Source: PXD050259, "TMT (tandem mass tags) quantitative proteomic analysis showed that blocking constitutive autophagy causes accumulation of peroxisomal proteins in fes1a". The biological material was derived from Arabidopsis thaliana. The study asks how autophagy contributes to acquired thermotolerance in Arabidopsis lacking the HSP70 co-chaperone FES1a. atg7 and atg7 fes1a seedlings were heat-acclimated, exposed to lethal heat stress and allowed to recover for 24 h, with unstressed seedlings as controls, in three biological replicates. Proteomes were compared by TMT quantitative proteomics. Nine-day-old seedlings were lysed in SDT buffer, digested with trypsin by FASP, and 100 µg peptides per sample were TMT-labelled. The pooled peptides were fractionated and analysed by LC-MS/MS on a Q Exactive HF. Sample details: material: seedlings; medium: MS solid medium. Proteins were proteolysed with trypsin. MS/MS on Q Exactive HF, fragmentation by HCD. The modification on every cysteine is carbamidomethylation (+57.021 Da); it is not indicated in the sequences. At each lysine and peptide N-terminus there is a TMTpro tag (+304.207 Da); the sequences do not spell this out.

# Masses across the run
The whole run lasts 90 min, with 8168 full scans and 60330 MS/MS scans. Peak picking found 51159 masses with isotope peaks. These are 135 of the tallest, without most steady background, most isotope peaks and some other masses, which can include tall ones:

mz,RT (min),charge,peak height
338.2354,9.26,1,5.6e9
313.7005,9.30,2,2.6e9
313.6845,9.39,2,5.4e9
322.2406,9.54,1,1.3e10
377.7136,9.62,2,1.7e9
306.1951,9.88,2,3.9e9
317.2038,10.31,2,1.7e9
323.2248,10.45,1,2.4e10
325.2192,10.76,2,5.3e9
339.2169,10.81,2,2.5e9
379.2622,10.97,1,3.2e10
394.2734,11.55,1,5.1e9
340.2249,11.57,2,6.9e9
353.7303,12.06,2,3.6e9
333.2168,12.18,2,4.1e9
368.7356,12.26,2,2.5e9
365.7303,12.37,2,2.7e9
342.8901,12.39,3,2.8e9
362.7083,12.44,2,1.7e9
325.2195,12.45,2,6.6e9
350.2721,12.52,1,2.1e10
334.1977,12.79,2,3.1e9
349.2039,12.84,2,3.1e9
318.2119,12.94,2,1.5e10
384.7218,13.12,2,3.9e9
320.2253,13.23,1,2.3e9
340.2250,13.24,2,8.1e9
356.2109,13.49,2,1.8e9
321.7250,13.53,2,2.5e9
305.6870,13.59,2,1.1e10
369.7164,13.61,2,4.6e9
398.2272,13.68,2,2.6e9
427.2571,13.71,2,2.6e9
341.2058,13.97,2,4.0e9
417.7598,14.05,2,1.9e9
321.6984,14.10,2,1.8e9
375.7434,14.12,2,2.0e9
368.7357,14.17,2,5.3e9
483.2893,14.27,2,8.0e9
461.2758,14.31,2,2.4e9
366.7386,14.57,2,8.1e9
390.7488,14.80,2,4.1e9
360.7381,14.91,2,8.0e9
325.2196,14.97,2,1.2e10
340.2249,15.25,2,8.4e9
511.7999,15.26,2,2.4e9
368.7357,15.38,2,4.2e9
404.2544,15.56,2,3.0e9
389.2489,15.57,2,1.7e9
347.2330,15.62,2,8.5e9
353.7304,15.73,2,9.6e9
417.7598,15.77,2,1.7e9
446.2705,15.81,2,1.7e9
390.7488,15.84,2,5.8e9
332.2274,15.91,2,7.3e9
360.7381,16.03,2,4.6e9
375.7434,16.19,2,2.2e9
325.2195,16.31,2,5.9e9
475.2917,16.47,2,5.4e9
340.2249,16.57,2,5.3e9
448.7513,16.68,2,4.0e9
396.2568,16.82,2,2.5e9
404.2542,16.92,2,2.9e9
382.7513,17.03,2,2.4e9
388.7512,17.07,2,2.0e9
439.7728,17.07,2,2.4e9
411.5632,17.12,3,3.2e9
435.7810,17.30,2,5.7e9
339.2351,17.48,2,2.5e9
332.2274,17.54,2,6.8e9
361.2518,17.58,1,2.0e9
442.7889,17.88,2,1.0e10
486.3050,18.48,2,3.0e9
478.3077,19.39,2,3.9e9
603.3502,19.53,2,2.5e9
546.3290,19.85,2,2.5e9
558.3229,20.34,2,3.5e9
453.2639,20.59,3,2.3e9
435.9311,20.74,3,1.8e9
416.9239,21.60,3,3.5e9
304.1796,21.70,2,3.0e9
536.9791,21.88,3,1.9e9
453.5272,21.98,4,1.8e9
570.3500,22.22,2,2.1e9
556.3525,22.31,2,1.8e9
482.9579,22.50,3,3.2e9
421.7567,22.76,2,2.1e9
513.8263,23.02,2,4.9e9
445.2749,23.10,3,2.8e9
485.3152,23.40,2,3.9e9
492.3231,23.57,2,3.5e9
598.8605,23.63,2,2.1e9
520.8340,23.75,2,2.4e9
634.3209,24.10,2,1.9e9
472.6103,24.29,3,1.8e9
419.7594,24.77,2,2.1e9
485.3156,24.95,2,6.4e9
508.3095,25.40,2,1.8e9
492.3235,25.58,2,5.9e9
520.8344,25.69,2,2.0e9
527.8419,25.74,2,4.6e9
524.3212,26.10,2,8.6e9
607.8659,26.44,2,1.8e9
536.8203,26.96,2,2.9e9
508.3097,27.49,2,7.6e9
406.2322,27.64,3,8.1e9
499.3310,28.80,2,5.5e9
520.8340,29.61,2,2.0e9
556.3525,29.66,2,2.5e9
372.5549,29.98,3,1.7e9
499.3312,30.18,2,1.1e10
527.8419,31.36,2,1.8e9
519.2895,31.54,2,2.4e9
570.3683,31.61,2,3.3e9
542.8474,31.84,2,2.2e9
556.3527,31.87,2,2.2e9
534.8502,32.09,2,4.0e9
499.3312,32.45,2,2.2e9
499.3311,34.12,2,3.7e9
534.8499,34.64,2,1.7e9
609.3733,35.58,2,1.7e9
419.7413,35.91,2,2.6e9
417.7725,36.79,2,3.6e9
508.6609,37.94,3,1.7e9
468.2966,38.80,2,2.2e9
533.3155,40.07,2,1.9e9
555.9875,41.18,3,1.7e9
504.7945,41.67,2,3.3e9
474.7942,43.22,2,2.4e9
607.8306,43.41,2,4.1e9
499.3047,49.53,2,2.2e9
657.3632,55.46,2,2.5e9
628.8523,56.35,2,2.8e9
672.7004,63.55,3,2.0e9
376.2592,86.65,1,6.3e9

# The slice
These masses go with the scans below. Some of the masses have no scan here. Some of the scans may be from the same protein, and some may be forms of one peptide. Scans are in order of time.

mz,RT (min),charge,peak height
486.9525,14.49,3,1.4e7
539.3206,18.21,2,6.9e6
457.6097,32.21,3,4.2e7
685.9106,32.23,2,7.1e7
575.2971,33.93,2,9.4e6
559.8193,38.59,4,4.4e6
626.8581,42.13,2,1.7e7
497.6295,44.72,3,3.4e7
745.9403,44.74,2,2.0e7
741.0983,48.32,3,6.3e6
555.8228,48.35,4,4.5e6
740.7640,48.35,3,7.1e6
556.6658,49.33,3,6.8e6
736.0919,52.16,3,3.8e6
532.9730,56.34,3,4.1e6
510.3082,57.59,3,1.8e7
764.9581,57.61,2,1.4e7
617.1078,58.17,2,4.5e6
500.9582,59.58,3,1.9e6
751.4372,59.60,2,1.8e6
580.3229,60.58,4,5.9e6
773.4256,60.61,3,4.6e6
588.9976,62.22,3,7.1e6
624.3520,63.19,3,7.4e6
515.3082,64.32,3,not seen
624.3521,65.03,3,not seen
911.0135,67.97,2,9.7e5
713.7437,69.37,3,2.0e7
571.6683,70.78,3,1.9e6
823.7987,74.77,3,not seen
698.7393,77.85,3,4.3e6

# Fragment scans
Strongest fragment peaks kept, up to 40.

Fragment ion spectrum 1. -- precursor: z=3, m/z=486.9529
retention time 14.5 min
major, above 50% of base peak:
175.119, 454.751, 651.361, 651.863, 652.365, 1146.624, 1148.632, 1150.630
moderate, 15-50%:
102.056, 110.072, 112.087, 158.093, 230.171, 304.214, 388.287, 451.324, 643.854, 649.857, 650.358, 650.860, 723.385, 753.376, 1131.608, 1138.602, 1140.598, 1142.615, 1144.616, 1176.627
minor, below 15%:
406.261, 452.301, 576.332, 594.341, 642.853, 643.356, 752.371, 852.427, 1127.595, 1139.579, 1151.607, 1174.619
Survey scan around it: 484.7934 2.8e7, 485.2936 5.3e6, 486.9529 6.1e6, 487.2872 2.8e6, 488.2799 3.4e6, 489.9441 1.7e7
Matched peaks:
102.056 → imm E
112.087 → imm R-NH3
158.093 → y1-NH3
175.119 → y1
304.214 → y2(2+)
406.261 → b1
576.332 → b3-H2O
594.341 → b3
723.385 → b4
852.427 → b5
Ranking:
1. TTSEEKR | 99%
Protein: Methionine aminopeptidase 2B (MAP2B, Q56Y85) (or a close relative)

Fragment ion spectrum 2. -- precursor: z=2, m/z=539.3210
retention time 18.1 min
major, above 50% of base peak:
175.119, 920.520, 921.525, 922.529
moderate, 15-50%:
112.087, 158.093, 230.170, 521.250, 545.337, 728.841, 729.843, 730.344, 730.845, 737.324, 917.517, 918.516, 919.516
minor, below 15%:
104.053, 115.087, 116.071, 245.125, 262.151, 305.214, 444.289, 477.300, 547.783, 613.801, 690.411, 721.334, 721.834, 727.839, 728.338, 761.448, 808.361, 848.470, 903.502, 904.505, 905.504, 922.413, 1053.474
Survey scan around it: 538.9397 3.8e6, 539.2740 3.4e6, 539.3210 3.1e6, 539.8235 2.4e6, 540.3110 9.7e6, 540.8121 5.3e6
Matched peaks:
112.087 → imm R-NH3
158.093 → y1-NH3
175.119 → y1
305.214 → tag ion
477.300 → b2
690.411 → b4
761.448 → b5
Ranking:
1. ATVNAAAR | 99%
Protein: E3 ubiquitin-protein ligase ATL6 (ATL6, Q8RXX9)

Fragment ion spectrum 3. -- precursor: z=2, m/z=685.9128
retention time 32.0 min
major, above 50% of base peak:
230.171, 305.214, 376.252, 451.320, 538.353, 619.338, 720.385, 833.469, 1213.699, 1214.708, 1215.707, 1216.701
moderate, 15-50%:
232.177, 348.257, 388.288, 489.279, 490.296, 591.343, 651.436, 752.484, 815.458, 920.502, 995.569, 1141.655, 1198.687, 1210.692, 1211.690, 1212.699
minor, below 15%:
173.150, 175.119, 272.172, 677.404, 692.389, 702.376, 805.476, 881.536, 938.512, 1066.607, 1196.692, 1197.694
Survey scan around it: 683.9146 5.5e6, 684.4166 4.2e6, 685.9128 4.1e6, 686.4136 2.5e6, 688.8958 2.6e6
Matched peaks:
305.214 → tag ion
348.257 → a1
376.252 → b1
451.320 → y1
489.279 → y6-H2O(2+)
490.296 → b2
538.353 → y2
591.343 → a3
619.338 → b3
651.436 → y3
677.404 → precursor-NH3(2+)
692.389 → a4
702.376 → b4-H2O
720.385 → b4
752.484 → y4
805.476 → a5
815.458 → b5-H2O
833.469 → b5
920.502 → b6
995.569 → y6
Ranking:
1. ANETISK | 99%
Protein: Protein THYLAKOID FORMATION 1, chloroplastic (THF1, Q9SKT0)

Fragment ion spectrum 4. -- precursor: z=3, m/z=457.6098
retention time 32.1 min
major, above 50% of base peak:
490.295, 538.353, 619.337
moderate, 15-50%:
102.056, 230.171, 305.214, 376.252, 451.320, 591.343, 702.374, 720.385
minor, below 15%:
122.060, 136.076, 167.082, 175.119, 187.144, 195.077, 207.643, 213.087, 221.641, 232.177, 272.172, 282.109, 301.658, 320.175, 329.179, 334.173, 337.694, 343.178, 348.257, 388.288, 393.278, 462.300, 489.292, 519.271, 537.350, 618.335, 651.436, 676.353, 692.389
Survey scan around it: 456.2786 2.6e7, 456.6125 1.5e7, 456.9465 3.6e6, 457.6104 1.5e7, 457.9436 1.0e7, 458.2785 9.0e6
The same neutral mass as scan 3, in a different charge state and at about the same time. Recurring here: that scan's b1, b2, b3, b4, y1, y2 and y3.
Matched peaks:
102.056 → imm E
305.214 → tag ion
348.257 → a1
376.252 → b1
451.320 → y1
462.300 → a2
490.295 → b2
538.353 → y2
591.343 → a3
619.337 → b3
651.436 → y3
692.389 → a4
702.374 → b4-H2O
720.385 → b4
Ranking:
1. ANETISK | 99%
Protein: Protein THYLAKOID FORMATION 1, chloroplastic (THF1, Q9SKT0)

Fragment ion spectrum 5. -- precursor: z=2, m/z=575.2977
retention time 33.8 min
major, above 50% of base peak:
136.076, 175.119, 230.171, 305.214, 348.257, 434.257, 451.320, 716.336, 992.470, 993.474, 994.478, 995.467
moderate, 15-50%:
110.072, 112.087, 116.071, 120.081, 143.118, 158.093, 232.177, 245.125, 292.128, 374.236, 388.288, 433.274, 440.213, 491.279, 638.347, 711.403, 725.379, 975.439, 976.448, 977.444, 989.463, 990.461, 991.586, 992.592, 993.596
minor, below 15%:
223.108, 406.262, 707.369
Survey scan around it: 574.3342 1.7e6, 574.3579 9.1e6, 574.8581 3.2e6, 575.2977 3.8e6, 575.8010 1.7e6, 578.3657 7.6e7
Matched peaks:
112.087 → imm R-NH3
120.081 → imm F
136.076 → imm Y
158.093 → y1-NH3
175.119 → y1
245.125 → y2-NH3
292.128 → int. GFS
305.214 → tag ion
406.262 → a1
434.257 → b1
491.279 → b2
638.347 → b3
707.369 → b4-H2O
716.336 → y6
725.379 → b4
Ranking:
1. EGFSYSR | 99%
Protein: Protein THYLAKOID FORMATION 1, chloroplastic (THF1, Q9SKT0)

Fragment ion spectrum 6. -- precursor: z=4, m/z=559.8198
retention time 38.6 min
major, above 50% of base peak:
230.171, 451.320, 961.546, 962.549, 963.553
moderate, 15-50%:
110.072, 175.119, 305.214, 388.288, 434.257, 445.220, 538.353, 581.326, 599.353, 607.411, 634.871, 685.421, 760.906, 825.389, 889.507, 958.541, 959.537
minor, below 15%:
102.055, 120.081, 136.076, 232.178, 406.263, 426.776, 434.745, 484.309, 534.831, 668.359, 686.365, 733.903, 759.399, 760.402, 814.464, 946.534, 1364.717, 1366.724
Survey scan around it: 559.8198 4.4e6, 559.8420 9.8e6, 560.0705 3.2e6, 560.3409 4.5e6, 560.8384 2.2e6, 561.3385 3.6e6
Matched peaks:
102.055 → imm E
305.214 → tag ion
406.263 → b1
451.320 → y1
484.309 → b3(2+)
534.831 → b4(2+)
599.353 → b5(2+)
607.411 → y3
634.871 → b6(2+)
Ranking:
1. TKETEAM(ox)DVGVK | 99%
Protein: Early endosome antigen (PICC, F4ISU2)

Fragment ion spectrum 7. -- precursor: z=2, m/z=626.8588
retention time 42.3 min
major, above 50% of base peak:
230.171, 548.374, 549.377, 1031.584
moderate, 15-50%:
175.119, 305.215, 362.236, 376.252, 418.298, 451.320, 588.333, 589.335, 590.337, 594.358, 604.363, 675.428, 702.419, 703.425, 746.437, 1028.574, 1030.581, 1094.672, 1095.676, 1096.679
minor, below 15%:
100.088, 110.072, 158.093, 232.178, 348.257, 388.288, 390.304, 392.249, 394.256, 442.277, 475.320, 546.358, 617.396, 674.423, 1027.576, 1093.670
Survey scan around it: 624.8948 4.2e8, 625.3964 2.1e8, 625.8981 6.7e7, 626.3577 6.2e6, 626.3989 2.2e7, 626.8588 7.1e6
Matched peaks: -
Ranking: no confident match

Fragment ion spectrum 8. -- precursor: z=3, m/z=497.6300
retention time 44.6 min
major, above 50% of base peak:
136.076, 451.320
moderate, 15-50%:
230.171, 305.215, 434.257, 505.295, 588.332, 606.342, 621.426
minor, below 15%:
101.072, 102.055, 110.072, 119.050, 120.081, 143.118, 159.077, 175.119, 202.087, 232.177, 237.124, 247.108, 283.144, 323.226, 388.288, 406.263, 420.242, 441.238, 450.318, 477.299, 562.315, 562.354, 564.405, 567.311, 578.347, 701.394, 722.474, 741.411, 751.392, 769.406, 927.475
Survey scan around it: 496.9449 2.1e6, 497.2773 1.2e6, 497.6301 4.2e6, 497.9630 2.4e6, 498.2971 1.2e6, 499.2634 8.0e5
Matched peaks:
102.055 → imm E
136.076 → imm Y
159.077 → int. TG
305.215 → tag ion
406.263 → a1
434.257 → b1
451.320 → y1
477.299 → a2
505.295 → b2
564.405 → y2
578.347 → a3
588.332 → b3-H2O
606.342 → b3
621.426 → y3
722.474 → y4
741.411 → a4
751.392 → b4-H2O
769.406 → b4
927.475 → b6
Ranking:
1. EATYTGIK | 99%
Protein: Methionine aminopeptidase 2B (MAP2B, Q56Y85)

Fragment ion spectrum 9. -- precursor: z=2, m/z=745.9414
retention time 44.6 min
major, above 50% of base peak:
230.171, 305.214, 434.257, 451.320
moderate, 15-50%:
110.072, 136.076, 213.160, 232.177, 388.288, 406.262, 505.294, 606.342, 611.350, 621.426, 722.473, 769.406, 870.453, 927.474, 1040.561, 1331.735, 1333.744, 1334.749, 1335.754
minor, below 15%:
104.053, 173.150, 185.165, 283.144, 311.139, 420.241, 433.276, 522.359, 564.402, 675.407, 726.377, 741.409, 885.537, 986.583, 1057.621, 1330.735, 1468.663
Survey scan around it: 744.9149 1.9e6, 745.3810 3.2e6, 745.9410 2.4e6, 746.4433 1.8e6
The same neutral mass as scan 8, in a different charge state and at about the same time. The peaks in common include scan 8's b2, b3, b4, b6, y1, y2, y3 and y4.
Matched peaks:
136.076 → imm Y
305.214 → tag ion
406.262 → a1
434.257 → b1
451.320 → y1
505.294 → b2
564.402 → y2
606.342 → b3
621.426 → y3
722.473 → y4
741.409 → a4
769.406 → b4
870.453 → b5
885.537 → y5
927.474 → b6
986.583 → y6
1040.561 → b7
1057.621 → y7
Ranking:
1. EATYTGIK | 99%
Protein: Methionine aminopeptidase 2B (MAP2B, Q56Y85)

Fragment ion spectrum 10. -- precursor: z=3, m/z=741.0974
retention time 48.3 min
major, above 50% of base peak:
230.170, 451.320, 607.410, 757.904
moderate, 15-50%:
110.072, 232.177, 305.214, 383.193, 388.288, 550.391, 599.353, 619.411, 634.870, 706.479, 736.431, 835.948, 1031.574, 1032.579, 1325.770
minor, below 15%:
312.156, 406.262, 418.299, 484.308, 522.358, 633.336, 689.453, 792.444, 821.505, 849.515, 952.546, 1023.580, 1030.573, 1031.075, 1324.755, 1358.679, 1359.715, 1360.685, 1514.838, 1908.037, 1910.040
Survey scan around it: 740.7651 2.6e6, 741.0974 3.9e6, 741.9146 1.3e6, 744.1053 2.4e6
Matched peaks:
305.214 → tag ion
406.262 → b1
451.320 → y1
484.308 → b3(2+)
550.391 → y2
599.353 → b5(2+)
607.410 → y3
634.870 → b6(2+)
689.453 → y4-NH3
706.479 → y4
757.904 → b8(2+)
792.444 → int. KETE
821.505 → y5
835.948 → b10(2+)
952.546 → y6
1023.580 → y7
Ranking:
1. TKETEAMDVGVK picked at isotope +1 | 99%
Protein: Early endosome antigen (PICC, F4ISU2)

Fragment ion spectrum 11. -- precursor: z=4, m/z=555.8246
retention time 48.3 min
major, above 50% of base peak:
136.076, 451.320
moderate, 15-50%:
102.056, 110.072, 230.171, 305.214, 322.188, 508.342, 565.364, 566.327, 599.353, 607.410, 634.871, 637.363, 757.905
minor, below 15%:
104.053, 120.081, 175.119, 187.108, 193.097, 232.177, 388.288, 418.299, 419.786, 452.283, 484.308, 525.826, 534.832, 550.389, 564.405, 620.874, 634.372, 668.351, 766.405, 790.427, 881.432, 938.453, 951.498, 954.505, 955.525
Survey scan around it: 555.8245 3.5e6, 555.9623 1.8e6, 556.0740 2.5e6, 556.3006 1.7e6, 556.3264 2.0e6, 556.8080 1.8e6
Relative to scan 6, the neutral mass is about 15.98 Da lighter. Recurring here: scan 6's b3(2+), b4(2+), b5(2+), b6(2+), y1 and y3.
Matched peaks:
102.056 → imm E
104.053 → imm M
305.214 → tag ion
419.786 → b2(2+)
451.320 → y1
484.308 → b3(2+)
525.826 → b4-H2O(2+)
534.832 → b4(2+)
550.389 → y2
599.353 → b5(2+)
607.410 → y3
634.871 → b6(2+)
757.905 → b8(2+)
Ranking:
1. TKETEAMDVGVK | 99%
Protein: Early endosome antigen (PICC, F4ISU2)

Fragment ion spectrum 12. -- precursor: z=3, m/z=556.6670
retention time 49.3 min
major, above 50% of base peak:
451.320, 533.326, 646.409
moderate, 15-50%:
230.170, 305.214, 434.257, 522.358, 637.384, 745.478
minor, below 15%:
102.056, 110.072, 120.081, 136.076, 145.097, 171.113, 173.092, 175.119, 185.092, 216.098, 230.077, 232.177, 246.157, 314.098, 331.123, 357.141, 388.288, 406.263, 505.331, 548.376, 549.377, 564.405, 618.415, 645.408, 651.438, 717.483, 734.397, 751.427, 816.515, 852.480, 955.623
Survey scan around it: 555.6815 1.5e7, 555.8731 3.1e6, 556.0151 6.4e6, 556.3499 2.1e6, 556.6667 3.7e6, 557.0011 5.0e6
Matched peaks:
102.056 → imm E
145.097 → int. AT-CO
171.113 → int. VA
173.092 → int. AT
216.098 → int. TN
230.077 → int. ND
305.214 → tag ion
331.123 → int. TND
406.263 → a1
434.257 → b1
451.320 → y1
505.331 → a2
522.358 → y2
533.326 → b2
618.415 → a3
637.384 → y3
646.409 → b3
717.483 → a4
734.397 → y4-NH3
745.478 → b4
751.427 → y4
816.515 → b5
852.480 → y5
Ranking:
1. EVLVATNDAK | 99%
Protein: hypothetical protein (AT9943_LOCUS13300, A0A7G2ESW9)

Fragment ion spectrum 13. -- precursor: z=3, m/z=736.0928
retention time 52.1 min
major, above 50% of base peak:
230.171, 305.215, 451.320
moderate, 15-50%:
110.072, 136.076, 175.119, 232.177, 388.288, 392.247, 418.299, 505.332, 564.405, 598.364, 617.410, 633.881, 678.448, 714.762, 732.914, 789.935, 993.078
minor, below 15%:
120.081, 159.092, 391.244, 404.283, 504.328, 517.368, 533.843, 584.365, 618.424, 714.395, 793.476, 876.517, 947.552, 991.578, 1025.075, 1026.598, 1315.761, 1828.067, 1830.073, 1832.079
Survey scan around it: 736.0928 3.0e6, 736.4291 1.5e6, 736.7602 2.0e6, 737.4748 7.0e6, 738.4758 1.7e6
Matched peaks:
305.215 → tag ion
392.247 → b1
451.320 → y1
505.332 → b2
533.843 → b4(2+)
564.405 → y2
598.364 → b5(2+)
633.881 → b6(2+)
678.448 → y3
714.762 → precursor-CH4SO(3+)
793.476 → y4
876.517 → y5-CH4SO
947.552 → y6-CH4SO
Ranking:
1. SLKEEAM(ox)DNLK | 99%
Protein: Transmembrane protein (AXX17_At3g15760, A0A178V951)

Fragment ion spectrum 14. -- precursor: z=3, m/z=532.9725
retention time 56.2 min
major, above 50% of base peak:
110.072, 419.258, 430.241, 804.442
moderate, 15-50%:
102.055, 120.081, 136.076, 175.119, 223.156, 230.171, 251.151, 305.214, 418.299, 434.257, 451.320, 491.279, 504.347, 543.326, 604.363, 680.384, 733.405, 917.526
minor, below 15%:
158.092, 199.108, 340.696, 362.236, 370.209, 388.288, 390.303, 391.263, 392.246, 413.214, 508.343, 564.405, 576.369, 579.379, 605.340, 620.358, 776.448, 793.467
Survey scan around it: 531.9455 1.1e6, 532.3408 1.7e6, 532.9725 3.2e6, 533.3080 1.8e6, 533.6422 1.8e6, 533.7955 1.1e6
Matched peaks:
102.055 → imm E
110.072 → imm H
158.092 → y1-NH3
175.119 → y1
199.108 → int. PT
223.156 → int. IH-CO
251.151 → int. IH
305.214 → tag ion
340.696 → y6(2+)
413.214 → y4-NH3
430.241 → y4
434.257 → b1
491.279 → b2
543.326 → y5
576.369 → a3
604.363 → b3
680.384 → y6
733.405 → b4
776.448 → y7-NH3
793.467 → y7
804.442 → b5
917.526 → b6
Ranking:
1. EGIEAIHLPTGR | 99%
Protein: hypothetical protein (AT9943_LOCUS13300, A0A7G2ESW9)

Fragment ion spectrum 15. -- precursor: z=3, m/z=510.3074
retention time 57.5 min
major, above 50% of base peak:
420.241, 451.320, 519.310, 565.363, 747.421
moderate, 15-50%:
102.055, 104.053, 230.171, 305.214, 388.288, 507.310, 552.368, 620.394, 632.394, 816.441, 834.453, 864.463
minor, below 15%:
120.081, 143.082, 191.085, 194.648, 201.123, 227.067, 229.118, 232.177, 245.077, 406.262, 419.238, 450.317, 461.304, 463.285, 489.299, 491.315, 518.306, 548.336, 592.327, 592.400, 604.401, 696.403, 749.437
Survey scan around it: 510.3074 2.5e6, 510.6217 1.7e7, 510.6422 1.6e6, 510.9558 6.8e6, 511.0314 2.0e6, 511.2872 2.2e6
Matched peaks:
102.055 → imm E
305.214 → tag ion
406.262 → b1
451.320 → y1
489.299 → b2-H2O
507.310 → b2
552.368 → y2
592.400 → a3
620.394 → b3
749.437 → b4
864.463 → b5
Ranking:
1. TTIEDLTK | 99%
Protein: Early endosome antigen (PICC, F4ISU2)
Another precursor seems to contribute: DVLDSMNK, charge 3, m/z 510.62; its peaks: b2 519.310, y2 565.363, b3 632.394, y3 696.403, b4 747.421, b5 834.453

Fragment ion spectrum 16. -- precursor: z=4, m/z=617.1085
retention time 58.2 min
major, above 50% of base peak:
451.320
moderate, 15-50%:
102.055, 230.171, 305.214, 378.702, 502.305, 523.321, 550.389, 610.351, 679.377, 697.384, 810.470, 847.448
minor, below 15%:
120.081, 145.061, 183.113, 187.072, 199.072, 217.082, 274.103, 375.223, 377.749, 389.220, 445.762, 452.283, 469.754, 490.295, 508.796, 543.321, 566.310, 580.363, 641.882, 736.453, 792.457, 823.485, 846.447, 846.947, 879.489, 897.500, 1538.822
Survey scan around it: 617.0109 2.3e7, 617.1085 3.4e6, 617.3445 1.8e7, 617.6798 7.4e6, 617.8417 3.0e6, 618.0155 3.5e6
Matched peaks:
102.055 → imm E
305.214 → tag ion
389.220 → b4(2+)
445.762 → b5(2+)
451.320 → y1
502.305 → b6(2+)
543.321 → b2
580.363 → y2
641.882 → b9-H2O(2+)
Ranking:
1. THPHLLPVTVDEQLEK picked at isotope +1 | 90%
Protein: At1g32160/F3C3_6 (At1g32160, Q9FVR1)

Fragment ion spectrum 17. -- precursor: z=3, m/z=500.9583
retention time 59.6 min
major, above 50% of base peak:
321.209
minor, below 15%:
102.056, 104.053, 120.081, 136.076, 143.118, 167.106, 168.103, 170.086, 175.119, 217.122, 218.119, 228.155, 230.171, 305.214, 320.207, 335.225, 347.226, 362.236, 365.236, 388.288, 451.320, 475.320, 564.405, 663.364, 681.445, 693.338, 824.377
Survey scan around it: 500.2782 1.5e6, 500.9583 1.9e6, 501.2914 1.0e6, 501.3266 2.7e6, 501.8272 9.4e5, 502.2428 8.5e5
Matched peaks:
104.053 → imm M
305.214 → tag ion
362.236 → b1
451.320 → y1
564.405 → y2
693.338 → b4
824.377 → b5
Ranking:
1. GDTDMLLK | 90%
Protein: Transcriptional corepressor LEUNIG (LUG, Q9FUY2)

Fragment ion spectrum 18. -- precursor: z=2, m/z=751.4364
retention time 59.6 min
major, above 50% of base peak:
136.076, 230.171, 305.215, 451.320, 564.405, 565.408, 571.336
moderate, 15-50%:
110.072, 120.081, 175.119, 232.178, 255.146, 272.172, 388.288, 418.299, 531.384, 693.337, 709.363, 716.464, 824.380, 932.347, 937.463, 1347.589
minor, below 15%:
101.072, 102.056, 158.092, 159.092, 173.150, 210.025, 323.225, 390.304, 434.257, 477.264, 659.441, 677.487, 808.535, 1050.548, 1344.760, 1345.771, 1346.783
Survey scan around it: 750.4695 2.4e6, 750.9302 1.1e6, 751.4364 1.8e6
Matched peaks:
305.215 → tag ion
451.320 → y1
477.264 → b2
564.405 → y2
565.408 → y2 13C
677.487 → y3
693.337 → b4
808.535 → y4
824.380 → b5
937.463 → b6
1050.548 → b7
Ranking:
1. GDTDMLLK picked at isotope +1 | 99%
Protein: Transcriptional corepressor LEUNIG (LUG, Q9FUY2)

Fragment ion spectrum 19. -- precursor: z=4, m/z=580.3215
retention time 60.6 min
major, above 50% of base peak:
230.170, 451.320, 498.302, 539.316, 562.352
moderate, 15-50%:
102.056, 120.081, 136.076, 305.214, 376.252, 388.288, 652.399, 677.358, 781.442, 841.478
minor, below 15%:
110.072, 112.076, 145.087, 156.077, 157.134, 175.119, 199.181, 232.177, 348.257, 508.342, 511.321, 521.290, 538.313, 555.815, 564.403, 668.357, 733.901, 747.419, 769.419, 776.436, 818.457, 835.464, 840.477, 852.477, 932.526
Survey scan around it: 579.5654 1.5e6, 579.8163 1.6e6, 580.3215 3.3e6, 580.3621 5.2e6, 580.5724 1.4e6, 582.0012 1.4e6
Matched peaks:
102.056 → imm E
136.076 → imm Y
175.119 → y1
305.214 → tag ion
348.257 → a1
376.252 → b1
498.302 → y5(2+)
511.321 → a2
539.316 → b2
555.815 → y6(2+)
652.399 → b3
668.357 → y8-H2O(2+)
677.358 → y8(2+)
733.901 → y9(2+)
769.419 → y10(2+)
781.442 → b4
852.477 → b5
Ranking:
1. AYIEALNEDPKQYR | 99%
Protein: Protein THYLAKOID FORMATION 1, chloroplastic (THF1, Q9SKT0)

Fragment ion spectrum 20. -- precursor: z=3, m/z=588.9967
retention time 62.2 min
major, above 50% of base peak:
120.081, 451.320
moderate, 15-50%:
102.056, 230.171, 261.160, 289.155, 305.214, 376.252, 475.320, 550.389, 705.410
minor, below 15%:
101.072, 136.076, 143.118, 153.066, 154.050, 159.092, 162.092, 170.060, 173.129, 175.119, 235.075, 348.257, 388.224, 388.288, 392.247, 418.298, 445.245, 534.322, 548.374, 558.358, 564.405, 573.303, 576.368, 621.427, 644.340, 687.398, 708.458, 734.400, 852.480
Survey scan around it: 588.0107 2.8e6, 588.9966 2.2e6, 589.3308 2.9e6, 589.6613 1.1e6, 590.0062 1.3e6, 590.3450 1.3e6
Matched peaks:
102.056 → imm E
120.081 → imm F
235.075 → int. SM(ox)
305.214 → tag ion
348.257 → a1
376.252 → b1
451.320 → y1
475.320 → b2
548.374 → a3
550.389 → y2
558.358 → b3-H2O
576.368 → b3
687.398 → b4-H2O
705.410 → b4
852.480 → b5
Ranking:
1. AVTEFESM(ox)VK | 99%
Protein: Early endosome antigen (PICC, F4ISU2)

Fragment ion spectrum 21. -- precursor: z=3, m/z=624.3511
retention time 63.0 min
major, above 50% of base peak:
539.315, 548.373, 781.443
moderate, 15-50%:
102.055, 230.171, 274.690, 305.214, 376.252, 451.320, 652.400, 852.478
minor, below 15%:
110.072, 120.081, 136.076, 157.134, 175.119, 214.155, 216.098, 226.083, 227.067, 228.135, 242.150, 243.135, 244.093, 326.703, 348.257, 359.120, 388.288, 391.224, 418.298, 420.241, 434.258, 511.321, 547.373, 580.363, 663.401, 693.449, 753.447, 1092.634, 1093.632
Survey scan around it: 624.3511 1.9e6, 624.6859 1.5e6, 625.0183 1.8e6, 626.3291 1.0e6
Relative to scan 19, this peptide measures about 447.23 Da lighter. Shared peaks include that scan's b1, b2, b3, b4 and b5. Moved by the same mass, divided by the ion's charge: that scan's y5(2+) to 274.690 (y2(2+) here).
Matched peaks:
102.055 → imm E
136.076 → imm Y
216.098 → int. NE-CO
226.083 → int. NE-H2O
228.135 → int. LN
243.135 → int. IE
244.093 → int. NE
274.690 → y2(2+)
305.214 → tag ion
348.257 → a1
359.120 → int. NED
376.252 → b1
451.320 → y1
511.321 → a2
539.315 → b2
548.373 → y2
652.400 → b3
663.401 → y3
753.447 → a4
781.443 → b4
852.478 → b5
Ranking:
1. AYIEALNEDPK | 99%
Protein: Protein THYLAKOID FORMATION 1, chloroplastic (THF1, Q9SKT0)

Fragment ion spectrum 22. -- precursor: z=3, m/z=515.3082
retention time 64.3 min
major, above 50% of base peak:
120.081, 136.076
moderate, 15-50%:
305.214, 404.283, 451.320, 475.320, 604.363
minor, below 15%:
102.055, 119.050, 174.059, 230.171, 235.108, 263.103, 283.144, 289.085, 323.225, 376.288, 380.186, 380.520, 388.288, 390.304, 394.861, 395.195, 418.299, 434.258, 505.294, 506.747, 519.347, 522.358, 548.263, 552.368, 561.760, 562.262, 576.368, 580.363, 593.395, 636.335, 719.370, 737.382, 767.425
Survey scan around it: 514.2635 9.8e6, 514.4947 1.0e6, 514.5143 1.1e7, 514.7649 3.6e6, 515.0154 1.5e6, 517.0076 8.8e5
Matched peaks:
102.055 → imm E
305.214 → tag ion
434.258 → b1
451.320 → y1
505.294 → b2
580.363 → y2
636.335 → b3
719.370 → b4-H2O
737.382 → b4
Ranking:
1. EAMTLIEK picked at isotope +1 | 99%
Protein: At1g32160/F3C3_6 (At1g32160, Q9FVR1)

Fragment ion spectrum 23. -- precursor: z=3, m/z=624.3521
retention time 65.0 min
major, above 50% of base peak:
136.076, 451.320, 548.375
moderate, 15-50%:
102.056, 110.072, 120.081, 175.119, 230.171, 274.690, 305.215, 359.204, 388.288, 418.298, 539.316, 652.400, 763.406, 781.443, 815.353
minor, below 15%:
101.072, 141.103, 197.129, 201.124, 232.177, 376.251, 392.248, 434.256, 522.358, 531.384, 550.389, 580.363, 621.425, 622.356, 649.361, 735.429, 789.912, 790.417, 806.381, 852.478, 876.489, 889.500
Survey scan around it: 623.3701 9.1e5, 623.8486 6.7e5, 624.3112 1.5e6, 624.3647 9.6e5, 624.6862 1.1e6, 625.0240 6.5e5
Same precursor as scan 21, but 2 min later. Recurring here: scan 21's b1, b2, b3, b4, b5, y1, y2 and y2(2+).
Matched peaks:
102.056 → imm E
136.076 → imm Y
274.690 → y2(2+)
305.215 → tag ion
376.251 → b1
451.320 → y1
539.316 → b2
548.375 → y2
652.400 → b3
781.443 → b4
852.478 → b5
Ranking:
1. AYIEALNEDPK | 99%
Protein: Protein THYLAKOID FORMATION 1, chloroplastic (THF1, Q9SKT0)

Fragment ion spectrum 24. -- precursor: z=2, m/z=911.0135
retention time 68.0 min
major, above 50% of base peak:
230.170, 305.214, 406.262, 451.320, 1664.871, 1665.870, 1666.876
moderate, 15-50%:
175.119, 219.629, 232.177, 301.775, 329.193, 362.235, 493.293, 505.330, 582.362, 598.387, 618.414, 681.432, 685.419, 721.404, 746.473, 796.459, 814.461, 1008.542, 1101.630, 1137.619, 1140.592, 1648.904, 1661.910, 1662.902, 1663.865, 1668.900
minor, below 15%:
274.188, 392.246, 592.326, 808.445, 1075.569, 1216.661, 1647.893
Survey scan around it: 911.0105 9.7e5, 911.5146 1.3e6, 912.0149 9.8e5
Matched peaks:
305.214 → tag ion
406.262 → b1
451.320 → y1
505.330 → b2
582.362 → y2
618.414 → b3
681.432 → y3
746.473 → b4
796.459 → y4
Ranking:
1. TVLQYDDVMK picked at isotope +1 | 99%
Protein: Methionine aminopeptidase 2B (MAP2B, Q56Y85) (or a close relative)

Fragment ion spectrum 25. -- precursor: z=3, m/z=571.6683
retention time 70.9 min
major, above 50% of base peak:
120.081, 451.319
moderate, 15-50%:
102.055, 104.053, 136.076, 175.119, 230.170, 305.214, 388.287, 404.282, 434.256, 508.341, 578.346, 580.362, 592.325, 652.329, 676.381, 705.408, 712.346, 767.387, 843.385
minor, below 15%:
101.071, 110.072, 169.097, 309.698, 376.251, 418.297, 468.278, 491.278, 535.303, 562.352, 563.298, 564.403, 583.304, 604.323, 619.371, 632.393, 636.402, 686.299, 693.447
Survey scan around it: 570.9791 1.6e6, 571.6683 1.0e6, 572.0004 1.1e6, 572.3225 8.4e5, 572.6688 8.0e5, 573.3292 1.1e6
Matched peaks:
102.055 → imm E
305.214 → tag ion
376.251 → b1
451.319 → y1
491.278 → b2
562.352 → y2-H2O
580.362 → y2
592.325 → b3
693.447 → y3
705.408 → b4
Ranking:
1. ADTLVSEIEK | 99%
Protein: Early endosome antigen (PICC, F4ISU2)

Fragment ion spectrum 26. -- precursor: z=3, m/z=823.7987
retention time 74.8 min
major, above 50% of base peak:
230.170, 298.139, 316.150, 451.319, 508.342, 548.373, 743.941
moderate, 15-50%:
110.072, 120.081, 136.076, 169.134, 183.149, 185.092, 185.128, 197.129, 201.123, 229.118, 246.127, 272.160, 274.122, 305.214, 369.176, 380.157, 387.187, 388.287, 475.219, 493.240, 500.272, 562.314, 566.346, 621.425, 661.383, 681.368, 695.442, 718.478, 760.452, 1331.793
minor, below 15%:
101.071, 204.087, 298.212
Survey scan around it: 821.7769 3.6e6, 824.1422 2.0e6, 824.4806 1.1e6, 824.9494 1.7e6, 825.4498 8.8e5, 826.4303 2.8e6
Matched peaks:
101.071 → imm Q
120.081 → imm F
272.160 → int. GTI
298.139 → int. SVE-H2O
305.214 → tag ion
316.150 → int. SVE
451.319 → y1
548.373 → y2
562.314 → b2
661.383 → b3
695.442 → y3
760.452 → b4
Ranking:
1. EQVVQSVESVNGTIFPK | 90%
Protein: GTP-binding protein BRASSINAZOLE INSENSITIVE PALE GREEN 2, chloroplastic (BPG2, Q8W4I6)

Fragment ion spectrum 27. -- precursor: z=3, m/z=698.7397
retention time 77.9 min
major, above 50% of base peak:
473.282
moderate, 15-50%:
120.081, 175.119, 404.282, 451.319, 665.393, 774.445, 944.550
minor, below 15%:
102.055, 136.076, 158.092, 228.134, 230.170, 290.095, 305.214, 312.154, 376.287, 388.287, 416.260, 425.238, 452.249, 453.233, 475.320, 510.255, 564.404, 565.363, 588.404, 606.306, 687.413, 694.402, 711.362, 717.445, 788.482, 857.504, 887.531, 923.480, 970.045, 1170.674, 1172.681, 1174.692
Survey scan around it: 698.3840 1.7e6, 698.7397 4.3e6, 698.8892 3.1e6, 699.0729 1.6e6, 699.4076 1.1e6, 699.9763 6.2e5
Matched peaks:
102.055 → imm E
158.092 → y1-NH3
175.119 → y1
305.214 → tag ion
416.260 → y4
606.306 → b3
887.531 → b11-H2O(2+)
Ranking:
1. EGDIEAVLKDIAGR | 60%
Protein: Protein THYLAKOID FORMATION 1, chloroplastic (THF1, Q9SKT0), if the peptide is right

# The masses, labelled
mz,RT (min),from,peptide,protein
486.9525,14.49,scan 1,TTSEEKR,MAP2B (or a close relative)
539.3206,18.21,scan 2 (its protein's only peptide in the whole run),ATVNAAAR,ATL6 (rests on one peptide)
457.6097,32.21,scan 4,ANETISK,THF1
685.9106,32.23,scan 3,ANETISK,THF1
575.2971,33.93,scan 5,EGFSYSR,THF1
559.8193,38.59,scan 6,TKETEAM(ox)DVGVK,PICC
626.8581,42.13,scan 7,not assigned,-
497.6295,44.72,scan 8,EATYTGIK,MAP2B
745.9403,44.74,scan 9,EATYTGIK,MAP2B
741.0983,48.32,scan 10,TKETEAMDVGVK picked at isotope +1,PICC
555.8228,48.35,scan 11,TKETEAMDVGVK,PICC
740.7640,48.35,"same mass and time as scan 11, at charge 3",TKETEAMDVGVK,PICC
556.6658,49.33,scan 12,EVLVATNDAK,hypothetical protein (A0A7G2ESW9)
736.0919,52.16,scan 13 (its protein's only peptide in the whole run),SLKEEAM(ox)DNLK,Transmembrane protein (A0A178V951) (rests on one peptide)
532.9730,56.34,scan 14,EGIEAIHLPTGR,hypothetical protein (A0A7G2ESW9)
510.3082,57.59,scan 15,TTIEDLTK,PICC
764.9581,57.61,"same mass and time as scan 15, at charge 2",TTIEDLTK,PICC
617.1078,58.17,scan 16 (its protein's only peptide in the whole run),THPHLLPVTVDEQLEK picked at isotope +1,At1g32160/F3C3_6 (Q9FVR1) (rests on one peptide)
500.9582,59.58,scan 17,GDTDMLLK,LUG
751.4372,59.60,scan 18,GDTDMLLK picked at isotope +1,LUG
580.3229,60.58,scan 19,AYIEALNEDPKQYR,THF1
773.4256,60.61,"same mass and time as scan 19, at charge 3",AYIEALNEDPKQYR,THF1
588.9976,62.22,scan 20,AVTEFESM(ox)VK,PICC
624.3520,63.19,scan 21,AYIEALNEDPK,THF1
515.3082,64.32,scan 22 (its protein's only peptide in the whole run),EAMTLIEK picked at isotope +1,At1g32160/F3C3_6 (Q9FVR1) (rests on one peptide)
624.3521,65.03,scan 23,AYIEALNEDPK,THF1
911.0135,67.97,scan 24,TVLQYDDVMK picked at isotope +1,MAP2B (or a close relative)
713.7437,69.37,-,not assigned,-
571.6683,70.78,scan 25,ADTLVSEIEK,PICC
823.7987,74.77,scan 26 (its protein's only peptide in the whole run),EQVVQSVESVNGTIFPK,BPG2 (rests on one peptide)
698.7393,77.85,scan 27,EGDIEAVLKDIAGR (uncertain),"THF1, if the peptide is right"

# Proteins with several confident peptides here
- Scans 1, 8, 9 and 24: 3 peptides of Methionine aminopeptidase 2B (MAP2B, Q56Y85). These scans cover residues 111-117, 201-210 and 243-250 of its 439 residues. 2 of the peptides could also come from a close relative.
- Scans 3, 4, 5, 19, 21 and 23: 4 peptides of Protein THYLAKOID FORMATION 1, chloroplastic (THF1, Q9SKT0). These scans cover residues 139-152, 195-201 and 277-283 of its 300 residues. Scan 27 may belong here too.
- Scans 6, 10, 11, 15, 20 and 25: 4 peptides of Early endosome antigen (PICC, F4ISU2). These scans cover residues 1051-1058, 1110-1119, 1231-1240 and 1253-1264 of its 1333 residues.
- Scans 12 and 14: 2 peptides of hypothetical protein (AT9943_LOCUS13300, A0A7G2ESW9). These scans cover residues 63-72 and 404-415 of its 699 residues.
- Scans 16 and 22: 2 peptides of At1g32160/F3C3_6 (At1g32160, Q9FVR1). These scans cover residues 97-112 and 335-342 of its 406 residues.